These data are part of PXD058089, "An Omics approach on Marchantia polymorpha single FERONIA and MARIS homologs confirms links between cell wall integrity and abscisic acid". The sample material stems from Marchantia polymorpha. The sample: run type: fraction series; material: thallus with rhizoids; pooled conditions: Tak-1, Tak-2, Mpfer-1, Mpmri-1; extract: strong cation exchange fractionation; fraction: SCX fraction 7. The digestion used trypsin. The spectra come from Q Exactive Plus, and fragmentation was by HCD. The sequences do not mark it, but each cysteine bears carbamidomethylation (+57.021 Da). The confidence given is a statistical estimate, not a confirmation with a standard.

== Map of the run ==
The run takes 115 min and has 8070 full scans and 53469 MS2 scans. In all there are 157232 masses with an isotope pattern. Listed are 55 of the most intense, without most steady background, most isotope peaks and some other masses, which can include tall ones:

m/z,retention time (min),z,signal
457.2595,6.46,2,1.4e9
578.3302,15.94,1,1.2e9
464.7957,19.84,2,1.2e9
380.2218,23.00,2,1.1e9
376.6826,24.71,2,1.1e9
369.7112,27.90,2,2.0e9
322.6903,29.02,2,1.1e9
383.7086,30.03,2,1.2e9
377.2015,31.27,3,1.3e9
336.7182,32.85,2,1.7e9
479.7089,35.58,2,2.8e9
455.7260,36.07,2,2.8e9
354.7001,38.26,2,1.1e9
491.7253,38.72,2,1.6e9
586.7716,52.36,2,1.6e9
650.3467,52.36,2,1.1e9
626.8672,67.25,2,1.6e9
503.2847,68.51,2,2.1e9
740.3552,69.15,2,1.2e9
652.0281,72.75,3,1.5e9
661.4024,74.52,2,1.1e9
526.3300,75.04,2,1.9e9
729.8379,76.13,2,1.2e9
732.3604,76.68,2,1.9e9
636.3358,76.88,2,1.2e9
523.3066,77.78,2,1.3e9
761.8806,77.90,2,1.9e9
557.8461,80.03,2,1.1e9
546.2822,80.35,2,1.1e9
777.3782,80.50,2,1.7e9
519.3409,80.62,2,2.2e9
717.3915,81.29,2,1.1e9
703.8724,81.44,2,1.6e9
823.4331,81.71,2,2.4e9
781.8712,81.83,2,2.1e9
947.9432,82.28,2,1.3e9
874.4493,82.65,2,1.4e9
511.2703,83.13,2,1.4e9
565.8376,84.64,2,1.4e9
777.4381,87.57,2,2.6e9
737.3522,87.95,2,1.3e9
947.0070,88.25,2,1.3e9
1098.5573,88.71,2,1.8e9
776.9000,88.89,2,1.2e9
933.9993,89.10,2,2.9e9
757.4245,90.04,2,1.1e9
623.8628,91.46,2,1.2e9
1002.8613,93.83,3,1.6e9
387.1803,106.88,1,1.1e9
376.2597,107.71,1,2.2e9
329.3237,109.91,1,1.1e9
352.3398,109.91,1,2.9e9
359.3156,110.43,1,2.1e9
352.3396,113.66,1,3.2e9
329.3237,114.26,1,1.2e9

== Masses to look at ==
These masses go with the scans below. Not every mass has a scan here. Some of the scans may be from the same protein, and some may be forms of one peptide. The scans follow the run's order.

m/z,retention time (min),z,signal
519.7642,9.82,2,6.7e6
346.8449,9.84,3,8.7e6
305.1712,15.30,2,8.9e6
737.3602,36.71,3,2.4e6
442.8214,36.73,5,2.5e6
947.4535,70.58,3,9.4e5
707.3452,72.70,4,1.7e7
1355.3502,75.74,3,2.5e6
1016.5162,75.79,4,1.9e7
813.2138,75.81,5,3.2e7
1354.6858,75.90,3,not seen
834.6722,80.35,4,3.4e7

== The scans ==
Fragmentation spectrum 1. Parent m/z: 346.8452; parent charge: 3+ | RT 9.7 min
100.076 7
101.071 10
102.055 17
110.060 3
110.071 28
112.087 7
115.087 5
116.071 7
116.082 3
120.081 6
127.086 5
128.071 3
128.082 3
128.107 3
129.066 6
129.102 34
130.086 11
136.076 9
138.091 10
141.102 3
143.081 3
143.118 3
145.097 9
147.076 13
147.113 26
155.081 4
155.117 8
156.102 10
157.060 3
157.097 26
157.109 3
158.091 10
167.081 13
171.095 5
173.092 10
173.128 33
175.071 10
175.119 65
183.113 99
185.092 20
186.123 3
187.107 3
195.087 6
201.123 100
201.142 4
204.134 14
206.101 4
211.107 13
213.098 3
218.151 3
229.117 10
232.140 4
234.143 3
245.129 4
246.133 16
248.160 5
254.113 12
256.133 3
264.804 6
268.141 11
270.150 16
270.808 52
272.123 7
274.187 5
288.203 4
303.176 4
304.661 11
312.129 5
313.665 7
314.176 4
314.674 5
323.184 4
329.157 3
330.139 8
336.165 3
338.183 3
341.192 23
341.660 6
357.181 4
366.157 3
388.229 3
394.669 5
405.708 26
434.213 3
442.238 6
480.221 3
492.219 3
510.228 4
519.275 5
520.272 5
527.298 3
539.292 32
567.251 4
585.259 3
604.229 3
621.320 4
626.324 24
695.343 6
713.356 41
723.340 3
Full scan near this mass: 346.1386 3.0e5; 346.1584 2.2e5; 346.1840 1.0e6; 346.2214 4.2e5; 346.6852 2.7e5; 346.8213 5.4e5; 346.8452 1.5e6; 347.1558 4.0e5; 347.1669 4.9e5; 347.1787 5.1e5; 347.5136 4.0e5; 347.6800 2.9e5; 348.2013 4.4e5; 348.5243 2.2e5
Peak identities:
147.113,y1 +K
204.134,y2 +G
341.192,y3 +H
442.238,y4 +T
539.292,y5 +P
270.150,y5^2
626.324,y6 +S
313.665,y6^2
713.356,y7 +S
357.181,y7^2
405.708,y8^2 +P
270.808,y8^3
229.117,b2 +EV
129.102,y1-H2O
130.086,y1-NH3
186.123,y2-H2O
187.107,y2-NH3
323.184,y3-H2O
304.661,y6-H2O^2
695.343,y7-H2O
211.107,b2-H2O
102.055,a1
201.123,a2
254.113,int(PSS-H2O)
272.123,int(PSS)
336.165,int(PTH)
110.071,H immonium
Peptide matches:
- EVPSSPTHGK: 0.99

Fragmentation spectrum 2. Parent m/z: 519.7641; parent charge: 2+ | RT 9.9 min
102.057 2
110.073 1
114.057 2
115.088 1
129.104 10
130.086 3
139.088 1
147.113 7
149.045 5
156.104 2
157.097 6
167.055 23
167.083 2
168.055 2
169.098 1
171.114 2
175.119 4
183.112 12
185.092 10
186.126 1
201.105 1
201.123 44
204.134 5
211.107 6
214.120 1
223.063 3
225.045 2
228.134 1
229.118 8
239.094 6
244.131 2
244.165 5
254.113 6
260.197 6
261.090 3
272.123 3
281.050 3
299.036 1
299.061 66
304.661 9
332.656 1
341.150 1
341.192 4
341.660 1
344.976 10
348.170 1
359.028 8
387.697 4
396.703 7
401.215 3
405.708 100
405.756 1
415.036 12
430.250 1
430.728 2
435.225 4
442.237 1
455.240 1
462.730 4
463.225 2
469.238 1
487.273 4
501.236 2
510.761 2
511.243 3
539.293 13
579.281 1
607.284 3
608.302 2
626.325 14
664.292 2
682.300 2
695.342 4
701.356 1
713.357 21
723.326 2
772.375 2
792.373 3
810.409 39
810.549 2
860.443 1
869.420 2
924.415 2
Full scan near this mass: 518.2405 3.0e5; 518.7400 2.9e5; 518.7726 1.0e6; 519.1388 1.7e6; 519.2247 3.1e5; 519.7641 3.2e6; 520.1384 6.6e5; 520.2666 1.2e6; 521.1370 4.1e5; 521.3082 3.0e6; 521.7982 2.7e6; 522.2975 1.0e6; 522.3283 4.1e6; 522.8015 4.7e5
Same neutral mass as scan 1, in a different charge state and at about the same time. Recurring here: that scan's y1, y2, y3, y4, y5, y6, y7 and y8^2.
Peak identities:
147.113,y1 +K
204.134,y2 +G
341.192,y3 +H
442.237,y4 +T
539.293,y5 +P
626.325,y6 +S
713.357,y7 +S
810.409,y8 +P
405.708,y8^2
455.240,y9^2 +V
229.118,b2 +EV
130.086,y1-NH3
304.661,y6-H2O^2
695.342,y7-H2O
396.703,y8-H2O^2
211.107,b2-H2O
579.281,b6-H2O
201.123,a2
510.761,parent-H2O^2
157.097,int(PS-CO)
167.083,int(PS-H2O)
185.092,int(PS)
254.113,int(PSS-H2O)
272.123,int(PSS)
607.284,int(PSSPTH)
110.073,H immonium
Peptide matches:
- EVPSSPTHGK: 0.99

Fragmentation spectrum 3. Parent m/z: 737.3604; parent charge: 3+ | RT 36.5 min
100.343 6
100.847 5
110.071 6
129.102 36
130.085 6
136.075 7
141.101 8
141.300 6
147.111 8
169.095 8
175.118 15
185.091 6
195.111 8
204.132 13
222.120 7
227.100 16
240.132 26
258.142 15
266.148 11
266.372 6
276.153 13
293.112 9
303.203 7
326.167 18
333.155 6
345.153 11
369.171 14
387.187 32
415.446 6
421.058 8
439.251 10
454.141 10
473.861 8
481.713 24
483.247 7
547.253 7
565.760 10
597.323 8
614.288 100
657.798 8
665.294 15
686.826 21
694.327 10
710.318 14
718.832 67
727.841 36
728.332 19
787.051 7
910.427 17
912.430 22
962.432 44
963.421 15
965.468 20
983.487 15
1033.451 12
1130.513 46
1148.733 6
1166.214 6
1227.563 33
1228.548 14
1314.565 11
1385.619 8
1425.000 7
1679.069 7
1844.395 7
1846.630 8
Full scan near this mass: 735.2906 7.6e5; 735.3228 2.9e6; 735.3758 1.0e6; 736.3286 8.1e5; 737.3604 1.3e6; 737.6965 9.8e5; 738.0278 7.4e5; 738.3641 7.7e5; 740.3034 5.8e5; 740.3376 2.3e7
Peak identities:
147.111,y1 +K
276.153,y2 +E
665.294,y5 +HHD
333.155,y5^2
962.432,y8 +PAE
481.713,y8^2
1033.451,y9 +A
1130.513,y10 +P
565.760,y10^2
1227.563,y11 +P
614.288,y11^2
657.798,y12^2 +S
1385.619,y13 +A
912.430,y17^2
258.142,b2 +EK
387.187,b3 +E
983.487,b9
910.427,b17^2
129.102,y1-H2O
130.085,y1-NH3
240.132,b2-H2O
369.171,b3-H2O
185.091,b3-H2O^2
694.327,b6-H2O
965.468,b9-H2O
483.247,b9-H2O^2
141.101,int(PA-CO)
169.095,int(PA)
195.111,int(PP)
227.100,int(EP)
266.148,int(PPA)
326.167,int(PEV)
439.251,int(PEVI)
597.323,int(PEVIAS)
110.071,H immonium
Peptide matches:
- EKEPEVIASPPAPAEHHDEK: 0.99

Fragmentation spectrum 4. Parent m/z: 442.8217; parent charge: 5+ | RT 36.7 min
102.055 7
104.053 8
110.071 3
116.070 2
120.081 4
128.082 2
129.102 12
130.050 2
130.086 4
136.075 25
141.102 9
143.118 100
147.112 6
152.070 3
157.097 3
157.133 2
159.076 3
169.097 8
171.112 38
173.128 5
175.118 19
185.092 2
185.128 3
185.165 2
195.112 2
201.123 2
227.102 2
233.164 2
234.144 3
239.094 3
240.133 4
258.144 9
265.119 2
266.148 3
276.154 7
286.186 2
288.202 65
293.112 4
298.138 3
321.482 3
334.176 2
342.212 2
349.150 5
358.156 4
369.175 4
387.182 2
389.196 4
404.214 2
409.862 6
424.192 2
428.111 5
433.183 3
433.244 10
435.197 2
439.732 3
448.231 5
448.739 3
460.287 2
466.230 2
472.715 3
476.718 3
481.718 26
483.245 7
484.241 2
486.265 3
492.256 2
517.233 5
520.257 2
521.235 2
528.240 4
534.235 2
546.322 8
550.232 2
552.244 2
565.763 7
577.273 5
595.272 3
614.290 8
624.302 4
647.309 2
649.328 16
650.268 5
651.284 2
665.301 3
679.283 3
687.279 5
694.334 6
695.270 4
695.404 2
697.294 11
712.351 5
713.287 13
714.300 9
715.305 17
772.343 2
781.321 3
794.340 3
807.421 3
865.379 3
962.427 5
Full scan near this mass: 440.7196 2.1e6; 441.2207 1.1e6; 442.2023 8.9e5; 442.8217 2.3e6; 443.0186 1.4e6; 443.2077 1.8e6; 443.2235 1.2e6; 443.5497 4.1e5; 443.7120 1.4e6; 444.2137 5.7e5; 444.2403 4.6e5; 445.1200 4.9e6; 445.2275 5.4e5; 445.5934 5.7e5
The same neutral mass as scan 3, in a different charge state and at about the same time. The peaks in common include scan 3's b3, y1, y2, y5, y8, y8^2, y10^2 and y11^2.
Peak identities:
147.112,y1 +K
276.154,y2 +E
528.240,y4 +HD
665.301,y5 +H
794.340,y6 +E
865.379,y7 +A
962.427,y8 +P
481.718,y8^2
321.482,y8^3
517.233,y9^2 +A
565.763,y10^2 +P
614.290,y11^2 +P
409.862,y11^3
258.144,b2 +EK
387.182,b3 +E
484.241,b4 +P
712.351,b6 +EV
448.739,b8^2 +IA
492.256,b9^2 +S
129.102,y1-H2O
130.086,y1-NH3
424.192,y7-H2O^2
472.715,y8-H2O^2
240.133,b2-H2O
369.175,b3-H2O
185.092,b3-H2O^2
466.230,b4-H2O
595.272,b5-H2O
298.138,b5-H2O^2
807.421,b7-H2O
404.214,b7-H2O^2
439.732,b8-H2O^2
483.245,b9-H2O^2
102.055,a1
266.148,int(PPA)
435.197,int(PAEH)
687.279,int(PAEHHD)
110.071,H immonium
Peptide matches:
- EKEPEVIASPPAPAEHHDEK: 0.99

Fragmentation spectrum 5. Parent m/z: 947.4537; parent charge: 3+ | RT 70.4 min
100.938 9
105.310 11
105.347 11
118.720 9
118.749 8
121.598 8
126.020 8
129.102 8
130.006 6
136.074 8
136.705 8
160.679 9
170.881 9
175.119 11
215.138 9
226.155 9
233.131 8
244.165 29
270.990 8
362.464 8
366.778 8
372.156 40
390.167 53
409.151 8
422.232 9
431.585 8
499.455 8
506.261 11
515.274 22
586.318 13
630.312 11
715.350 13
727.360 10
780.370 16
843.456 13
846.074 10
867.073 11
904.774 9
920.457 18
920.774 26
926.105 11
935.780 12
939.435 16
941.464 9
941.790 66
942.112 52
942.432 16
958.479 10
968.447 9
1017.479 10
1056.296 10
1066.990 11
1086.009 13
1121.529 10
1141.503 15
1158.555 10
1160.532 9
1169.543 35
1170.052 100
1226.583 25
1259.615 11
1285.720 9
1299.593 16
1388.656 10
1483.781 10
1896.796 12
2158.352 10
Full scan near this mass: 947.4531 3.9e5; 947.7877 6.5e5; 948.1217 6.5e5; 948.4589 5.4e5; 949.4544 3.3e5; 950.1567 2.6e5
Peak identities:
244.165,y2 +PK
515.274,y5 +PSS
586.318,y6 +A
715.350,y7 +E
843.456,y8 +K
422.232,y8^2
958.479,y9 +D
1158.555,y11 +EA
1259.615,y12 +T
630.312,y12^2
1388.656,y13 +E
1169.543,y22^2
1299.593,y24^2 +M(ox)L
390.167,b3 +EIM(ox)
129.102,y1-H2O
226.155,y2-H2O
506.261,y10-H2O^2
1160.532,y22-H2O^2
372.156,b3-H2O
215.138,a2
941.464,parent-H2O^3
941.790,parent-NH3^3
Peptide matches:
- EIM(ox)LPAHVEESVTETEADKEAPSSPK: 0.90

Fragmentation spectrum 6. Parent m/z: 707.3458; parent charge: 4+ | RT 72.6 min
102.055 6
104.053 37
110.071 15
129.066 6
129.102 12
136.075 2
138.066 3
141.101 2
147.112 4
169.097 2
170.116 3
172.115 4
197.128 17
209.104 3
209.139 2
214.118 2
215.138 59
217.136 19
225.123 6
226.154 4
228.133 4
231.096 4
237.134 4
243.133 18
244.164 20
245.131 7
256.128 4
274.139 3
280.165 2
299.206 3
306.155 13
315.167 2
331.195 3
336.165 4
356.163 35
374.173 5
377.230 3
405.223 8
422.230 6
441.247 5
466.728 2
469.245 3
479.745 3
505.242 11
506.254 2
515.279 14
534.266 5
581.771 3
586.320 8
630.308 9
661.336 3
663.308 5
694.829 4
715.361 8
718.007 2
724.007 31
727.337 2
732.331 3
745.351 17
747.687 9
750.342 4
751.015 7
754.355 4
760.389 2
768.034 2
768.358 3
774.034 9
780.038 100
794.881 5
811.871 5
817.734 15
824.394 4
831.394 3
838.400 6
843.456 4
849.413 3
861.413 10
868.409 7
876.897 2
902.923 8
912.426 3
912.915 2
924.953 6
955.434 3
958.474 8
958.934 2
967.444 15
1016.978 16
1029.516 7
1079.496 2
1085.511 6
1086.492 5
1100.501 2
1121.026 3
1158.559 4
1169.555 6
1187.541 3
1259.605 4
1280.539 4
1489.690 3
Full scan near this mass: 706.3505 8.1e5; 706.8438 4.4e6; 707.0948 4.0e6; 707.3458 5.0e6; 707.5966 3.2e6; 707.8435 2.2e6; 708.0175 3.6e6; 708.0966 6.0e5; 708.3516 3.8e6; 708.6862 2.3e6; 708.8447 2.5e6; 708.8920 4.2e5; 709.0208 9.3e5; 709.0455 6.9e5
Peak identities:
147.112,y1 +K
244.164,y2 +P
331.195,y3 +S
515.279,y5 +PS
586.320,y6 +A
715.361,y7 +E
843.456,y8 +K
422.230,y8^2
958.474,y9 +D
479.745,y9^2
1029.516,y10 +A
1158.559,y11 +E
1259.605,y12 +T
630.308,y12^2
694.829,y13^2 +E
1489.690,y14 +T
745.351,y14^2
794.881,y15^2 +V
838.400,y16^2 +S
902.923,y17^2 +E
967.444,y18^2 +E
1016.978,y19^2 +V
1085.511,y20^2 +H
724.007,y20^3
1121.026,y21^2 +A
747.687,y21^3
1169.555,y22^2 +P
780.038,y22^3
817.734,y23^3 +L
861.413,y24^3 +M
243.133,b2 +EI
374.173,b3 +M
129.102,y1-H2O
226.154,y2-H2O
506.254,y10-H2O^2
958.934,y18-NH3^2
225.123,b2-H2O
356.163,b3-H2O
469.245,b4-H2O
102.055,a1
215.138,a2
141.101,int(PA-CO)
169.097,int(PA)
209.104,int(AH)
209.139,int(HV-CO)
217.136,int(IM-CO)
231.096,int(TE)
237.134,int(HV)
245.131,int(IM)
256.128,int(APS)
306.155,int(PAH)
315.167,int(ADK)
405.223,int(PAHV)
534.266,int(PAHVE)
663.308,int(PAHVEE)
104.053,M immonium
110.071,H immonium
Peptide matches:
- EIMLPAHVEESVTETEADKEAPSSPK picked at isotope +2: 0.99

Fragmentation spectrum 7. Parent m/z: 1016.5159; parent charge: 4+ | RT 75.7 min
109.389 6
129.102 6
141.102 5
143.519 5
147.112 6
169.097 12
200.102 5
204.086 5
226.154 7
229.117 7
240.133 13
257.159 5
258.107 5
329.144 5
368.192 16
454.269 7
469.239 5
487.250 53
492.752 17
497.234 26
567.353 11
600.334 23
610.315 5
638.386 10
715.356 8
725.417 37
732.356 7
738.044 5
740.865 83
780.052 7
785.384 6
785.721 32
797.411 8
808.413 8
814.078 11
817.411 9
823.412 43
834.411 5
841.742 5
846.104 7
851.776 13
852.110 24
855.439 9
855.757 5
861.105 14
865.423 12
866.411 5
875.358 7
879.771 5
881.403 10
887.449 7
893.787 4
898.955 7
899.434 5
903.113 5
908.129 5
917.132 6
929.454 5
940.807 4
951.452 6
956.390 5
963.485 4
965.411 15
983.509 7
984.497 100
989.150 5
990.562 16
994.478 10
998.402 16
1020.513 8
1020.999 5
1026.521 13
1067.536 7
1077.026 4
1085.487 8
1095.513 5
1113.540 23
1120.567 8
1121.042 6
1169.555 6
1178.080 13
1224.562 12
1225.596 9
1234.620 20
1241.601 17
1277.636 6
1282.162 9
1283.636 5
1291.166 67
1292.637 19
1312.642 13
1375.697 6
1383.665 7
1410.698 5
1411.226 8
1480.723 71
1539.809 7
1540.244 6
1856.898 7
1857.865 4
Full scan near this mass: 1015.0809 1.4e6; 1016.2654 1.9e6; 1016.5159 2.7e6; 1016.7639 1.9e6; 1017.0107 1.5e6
Peak identities:
147.112,y1 +K
487.250,y4 +PQD
600.334,y5 +L
715.356,y6 +D
887.449,y8 +TA
984.497,y9 +P
492.752,y9^2
1113.540,y10 +E
1241.601,y11 +Q
1312.642,y12 +A
1383.665,y13 +A
1480.723,y14 +P
740.865,y14^2
797.411,y15^2 +L
226.154,b2 +KP
454.269,b4 +EV
567.353,b5 +I
638.386,b6 +A
725.417,b7 +S
990.562,b10 +PPA
834.411,b16^2
898.955,b17^2 +E
1020.513,b19^2 +KD
1120.567,b21^2 +TV
1178.080,b22^2 +D
785.721,b22^3
1234.620,b23^2 +I
823.412,b23^3
1291.166,b24^2 +L
861.105,b24^3
917.132,b26^3 +PA
1410.698,b27^2 +A
940.807,b27^3
983.509,b28^3 +Q
1026.521,b29^3 +E
129.102,y1-H2O
469.239,y4-H2O
1095.513,y10-H2O
1224.562,y11-NH3
732.356,y14-NH3^2
169.097,b3-H2O^2
1169.555,b22-NH3^2
1225.596,b23-H2O^2
1282.162,b24-H2O^2
200.102,int(AQ)
229.117,int(EV)
240.133,int(APA)
258.107,int(EQ)
329.144,int(AEQ)
368.192,int(PAAQ)
497.234,int(PAAQE)
Peptide matches:
- KPEVIASPPAPAEQHDEKDTVDILPAAQEPTADLPQDK picked at isotope +2: 0.99

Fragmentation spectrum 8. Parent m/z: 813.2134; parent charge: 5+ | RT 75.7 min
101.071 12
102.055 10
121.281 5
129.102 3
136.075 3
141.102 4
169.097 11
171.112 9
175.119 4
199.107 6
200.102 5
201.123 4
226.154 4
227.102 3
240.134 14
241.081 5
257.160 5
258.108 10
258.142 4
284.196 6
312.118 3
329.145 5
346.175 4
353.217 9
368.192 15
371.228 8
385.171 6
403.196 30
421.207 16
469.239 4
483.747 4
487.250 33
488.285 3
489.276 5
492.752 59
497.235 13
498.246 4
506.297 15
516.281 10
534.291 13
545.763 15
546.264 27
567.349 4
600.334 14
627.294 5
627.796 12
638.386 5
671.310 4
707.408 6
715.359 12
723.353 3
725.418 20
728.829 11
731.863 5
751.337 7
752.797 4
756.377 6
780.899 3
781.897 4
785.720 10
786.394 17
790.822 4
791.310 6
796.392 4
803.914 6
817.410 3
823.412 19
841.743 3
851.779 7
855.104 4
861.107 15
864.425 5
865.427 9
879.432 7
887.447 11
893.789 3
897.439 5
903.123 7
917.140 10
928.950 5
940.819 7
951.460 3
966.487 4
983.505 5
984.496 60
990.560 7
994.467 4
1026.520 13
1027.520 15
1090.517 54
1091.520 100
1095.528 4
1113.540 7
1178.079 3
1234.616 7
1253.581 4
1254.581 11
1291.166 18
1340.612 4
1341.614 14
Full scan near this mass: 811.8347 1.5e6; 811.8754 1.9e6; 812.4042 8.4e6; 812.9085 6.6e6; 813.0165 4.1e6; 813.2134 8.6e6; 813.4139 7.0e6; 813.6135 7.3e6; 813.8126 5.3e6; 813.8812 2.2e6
Peak identities:
487.250,y4
600.334,y5 +L
715.359,y6 +D
786.394,y7 +A
887.447,y8 +T
984.496,y9 +P
492.752,y9^2
1113.540,y10 +E
226.154,b2 +KP
567.349,b5 +EVI
638.386,b6 +A
725.418,b7 +S
990.560,b10 +PPA
1178.079,b22^2
785.720,b22^3
1234.616,b23^2 +I
823.412,b23^3
1291.166,b24^2 +L
861.107,b24^3
917.140,b26^3 +PA
940.819,b27^3 +A
983.505,b28^3 +Q
1026.520,b29^3 +E
129.102,y1-H2O
469.239,y4-H2O
966.487,y9-H2O
483.747,y9-H2O^2
1095.528,y10-H2O
731.863,y14-H2O^2
169.097,b3-H2O^2
707.408,b7-H2O
240.134,int(APA)
284.196,int(VIA)
329.145,int(AEQ)
353.217,int(LPAA)
368.192,int(PAAQ)
371.228,int(VIAS)
385.171,int(PTAD)
497.235,int(PAAQE)
101.071,Q immonium
102.055,E immonium
Peptide matches:
- KPEVIASPPAPAEQHDEKDTVDILPAAQEPTADLPQDK picked at isotope +1: 0.90

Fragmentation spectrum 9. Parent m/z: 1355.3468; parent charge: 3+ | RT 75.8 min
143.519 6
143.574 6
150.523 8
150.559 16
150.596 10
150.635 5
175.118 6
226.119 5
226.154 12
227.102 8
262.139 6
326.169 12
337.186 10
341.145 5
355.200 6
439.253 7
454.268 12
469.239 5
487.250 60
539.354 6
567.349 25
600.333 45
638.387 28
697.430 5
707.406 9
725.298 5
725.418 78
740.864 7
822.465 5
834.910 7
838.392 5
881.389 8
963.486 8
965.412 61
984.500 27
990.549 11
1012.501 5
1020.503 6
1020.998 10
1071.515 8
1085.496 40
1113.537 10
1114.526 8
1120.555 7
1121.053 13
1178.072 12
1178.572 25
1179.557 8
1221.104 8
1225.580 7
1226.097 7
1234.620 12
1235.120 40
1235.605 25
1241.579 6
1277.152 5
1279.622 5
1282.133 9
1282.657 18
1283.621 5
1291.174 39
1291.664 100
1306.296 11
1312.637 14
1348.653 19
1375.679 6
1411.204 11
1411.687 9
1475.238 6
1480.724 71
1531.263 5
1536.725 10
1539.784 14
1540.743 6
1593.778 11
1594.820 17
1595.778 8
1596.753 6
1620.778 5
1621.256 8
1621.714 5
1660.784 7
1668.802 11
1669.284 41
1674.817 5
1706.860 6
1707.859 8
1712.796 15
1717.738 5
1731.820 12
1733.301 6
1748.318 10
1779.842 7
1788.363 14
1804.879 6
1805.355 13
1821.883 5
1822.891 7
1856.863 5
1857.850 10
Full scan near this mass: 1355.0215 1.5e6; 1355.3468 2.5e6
Peak identities:
262.139,y2 +DK
487.250,y4 +PQ
600.333,y5 +L
984.500,y9
1113.537,y10 +E
1241.579,y11 +Q
1312.637,y12 +A
1480.724,y14 +PA
740.864,y14^2
1536.725,y28^2
1620.778,y30^2 +PA
1669.284,y31^2 +P
1712.796,y32^2 +S
1748.318,y33^2 +A
1804.879,y34^2 +I
1279.622,y36^3 +EV
226.154,b2 +KP
355.200,b3 +E
454.268,b4 +V
567.349,b5 +I
638.387,b6 +A
725.418,b7 +S
822.465,b8 +P
990.549,b10 +PA
1668.802,b16
834.910,b16^2
963.486,b18^2 +EK
1020.998,b19^2 +D
1071.515,b20^2 +T
1121.053,b21^2 +V
1178.572,b22^2 +D
1235.120,b23^2 +I
1291.664,b24^2 +L
1375.679,b26^2 +PA
1411.204,b27^2 +A
1475.238,b28^2 +Q
1539.784,b29^2 +E
1731.820,b33^2
1788.363,b34^2 +L
469.239,y4-H2O
1660.784,y31-NH3^2
337.186,b3-H2O
707.406,b7-H2O
1779.842,b17-H2O
1012.501,b19-NH3^2
1226.097,b23-H2O^2
1282.657,b24-H2O^2
1531.263,b29-NH3^2
539.354,a5
1348.653,parent-H2O^3
226.119,int(PQ)
227.102,int(PE)
326.169,int(PEV)
341.145,int(PQD)
439.253,int(PEVI)
Peptide matches:
- KPEVIASPPAPAEQ(deam)HDEKDTVDILPAAQEPTADLPQDK picked at isotope +2: 0.90

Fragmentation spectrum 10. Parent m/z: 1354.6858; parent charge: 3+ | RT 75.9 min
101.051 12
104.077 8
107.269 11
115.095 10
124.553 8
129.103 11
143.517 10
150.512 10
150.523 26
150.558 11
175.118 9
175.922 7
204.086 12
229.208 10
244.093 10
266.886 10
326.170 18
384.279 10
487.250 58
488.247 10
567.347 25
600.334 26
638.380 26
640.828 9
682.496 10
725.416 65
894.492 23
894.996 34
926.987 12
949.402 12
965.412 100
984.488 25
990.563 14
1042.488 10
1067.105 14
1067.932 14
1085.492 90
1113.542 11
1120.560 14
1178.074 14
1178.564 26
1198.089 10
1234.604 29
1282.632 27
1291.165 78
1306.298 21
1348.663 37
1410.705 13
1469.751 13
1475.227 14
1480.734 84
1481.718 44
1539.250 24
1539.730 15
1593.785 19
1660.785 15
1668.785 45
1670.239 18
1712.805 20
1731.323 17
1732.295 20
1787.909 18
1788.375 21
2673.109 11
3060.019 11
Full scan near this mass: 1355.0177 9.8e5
Peak identities:
487.250,y4
600.334,y5 +L
984.488,y9
1113.542,y10 +E
1480.734,y14
1593.785,y15 +L
1668.785,y31^2
567.347,b5
638.380,b6 +A
725.416,b7 +S
990.563,b10 +PPA
1120.560,b21^2
1178.074,b22^2 +D
1234.604,b23^2 +I
1291.165,b24^2 +L
1410.705,b27^2 +PAA
1539.250,b29^2 +QE
1731.323,b33^2
1787.909,b34^2 +L
129.103,y1-H2O
1282.632,b24-NH3^2
1348.663,parent-NH3^3
244.093,int(QD)
326.170,int(PEV)
Peptide matches:
- KPEVIASPPAPAEQHDEKDTVDILPAAQEPTADLPQDK picked at isotope +1: 0.90

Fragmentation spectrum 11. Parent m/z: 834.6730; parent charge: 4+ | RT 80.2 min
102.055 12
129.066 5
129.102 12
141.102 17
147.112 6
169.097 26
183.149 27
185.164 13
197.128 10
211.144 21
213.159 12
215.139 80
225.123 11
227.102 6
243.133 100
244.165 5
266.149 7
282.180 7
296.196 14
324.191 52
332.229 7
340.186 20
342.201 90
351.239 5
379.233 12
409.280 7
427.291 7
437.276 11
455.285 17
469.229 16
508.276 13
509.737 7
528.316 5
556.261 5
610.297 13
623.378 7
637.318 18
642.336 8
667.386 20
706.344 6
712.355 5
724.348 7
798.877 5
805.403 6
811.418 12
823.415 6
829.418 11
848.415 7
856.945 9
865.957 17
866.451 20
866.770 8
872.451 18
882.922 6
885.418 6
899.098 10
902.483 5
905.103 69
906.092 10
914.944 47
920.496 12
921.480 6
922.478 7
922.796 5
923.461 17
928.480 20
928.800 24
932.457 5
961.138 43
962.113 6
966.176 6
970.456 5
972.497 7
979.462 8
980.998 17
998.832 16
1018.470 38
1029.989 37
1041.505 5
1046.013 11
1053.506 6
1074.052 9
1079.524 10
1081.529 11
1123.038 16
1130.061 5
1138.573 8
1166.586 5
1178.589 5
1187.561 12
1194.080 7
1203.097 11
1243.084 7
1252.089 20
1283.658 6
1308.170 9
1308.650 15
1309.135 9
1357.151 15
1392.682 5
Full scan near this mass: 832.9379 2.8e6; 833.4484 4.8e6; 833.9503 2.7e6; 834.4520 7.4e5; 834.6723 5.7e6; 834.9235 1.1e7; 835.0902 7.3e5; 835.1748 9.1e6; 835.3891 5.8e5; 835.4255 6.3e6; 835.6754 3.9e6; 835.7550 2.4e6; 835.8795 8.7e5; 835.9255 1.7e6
Peak identities:
147.112,y1 +K
332.229,y3 +GK
667.386,y6 +PTH
1018.470,y9 +PSS(ph)
509.737,y9^2
914.944,y16^2
610.297,y16^3
979.462,y17^2 +E
1029.989,y18^2 +T
1079.524,y19^2 +V
1123.038,y20^2 +S
1187.561,y21^2 +E
1252.089,y22^2 +E
1357.151,y24^2 +PI
905.103,y24^3
961.138,y26^3 +PA
998.832,y27^3 +L
243.133,b2 +EI
342.201,b3 +V
455.285,b4 +L
623.378,b6 +PA
129.102,y1-H2O
920.496,y9-H3PO4
865.957,y16-H3PO4^2
970.456,y17-H2O^2
980.998,y18-H3PO4^2
1074.052,y20-H3PO4^2
1138.573,y21-H3PO4^2
1203.097,y22-H3PO4^2
1243.084,y22-H2O^2
1308.170,y24-H3PO4^2
225.123,b2-H2O
324.191,b3-H2O
437.276,b4-H2O
102.055,a1
215.139,a2
427.291,a4
141.102,int(PA-CO)
169.097,int(PA)
183.149,int(LP-CO)
185.164,int(IV-CO)
197.128,int(VP)
211.144,int(LP)
213.159,int(IV)
227.102,int(EP)
266.149,int(PAP)
282.180,int(LPA)
340.186,int(PIE)
379.233,int(LPAP)
469.229,int(PIEE)
508.276,int(PAPIE)
556.261,int(PIEES)
637.318,int(PAPIEE)
712.355,int(PEVEKE)
866.451,y16-H3PO4^2 iso1
Peptide matches:
- EIVLPAPIEESVTEPEVEKEVPSS(ph)PTHGKK: 0.80
- EIVLPAPIEESVTEPEVEKEVPS(ph)SPTHGKK: 0.15
Localization is not certain.

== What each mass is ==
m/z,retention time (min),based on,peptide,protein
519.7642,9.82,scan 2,EVPSSPTHGK,Uncharacterized protein (A0A2R6WKH0)
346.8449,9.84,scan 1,EVPSSPTHGK,Uncharacterized protein (A0A2R6WKH0)
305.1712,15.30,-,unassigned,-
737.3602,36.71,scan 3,EKEPEVIASPPAPAEHHDEK,Uncharacterized protein (A0A2R6WKH0)
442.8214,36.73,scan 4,EKEPEVIASPPAPAEHHDEK,Uncharacterized protein (A0A2R6WKH0)
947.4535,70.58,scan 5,EIM(ox)LPAHVEESVTETEADKEAPSSPK,Uncharacterized protein (A0A2R6WKH0)
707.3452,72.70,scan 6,EIMLPAHVEESVTETEADKEAPSSPK picked at isotope +2,Uncharacterized protein (A0A2R6WKH0)
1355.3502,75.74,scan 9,KPEVIASPPAPAEQ(deam)HDEKDTVDILPAAQEPTADLPQDK picked at isotope +2,Uncharacterized protein (A0A2R6WKH0)
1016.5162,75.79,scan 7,KPEVIASPPAPAEQHDEKDTVDILPAAQEPTADLPQDK picked at isotope +2,Uncharacterized protein (A0A2R6WKH0)
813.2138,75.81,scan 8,KPEVIASPPAPAEQHDEKDTVDILPAAQEPTADLPQDK picked at isotope +1,Uncharacterized protein (A0A2R6WKH0)
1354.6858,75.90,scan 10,KPEVIASPPAPAEQHDEKDTVDILPAAQEPTADLPQDK picked at isotope +1,Uncharacterized protein (A0A2R6WKH0)
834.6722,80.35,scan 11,EIVLPAPIEESVTEPEVEKEVPSS(ph)PTHGKK (site uncertain),Uncharacterized protein (A0A2R6WKH0)

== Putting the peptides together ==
- Scans 1, 2, 3, 4, 5, 6, 7, 8, 9, 10 and 11: 5 peptides of Uncharacterized protein (MARPO_0081s0068, A0A2R6WKH0). These scans cover residues 6125-6150, 6354-6383, 6415-6452 and 6624-6643 of its 9934 residues.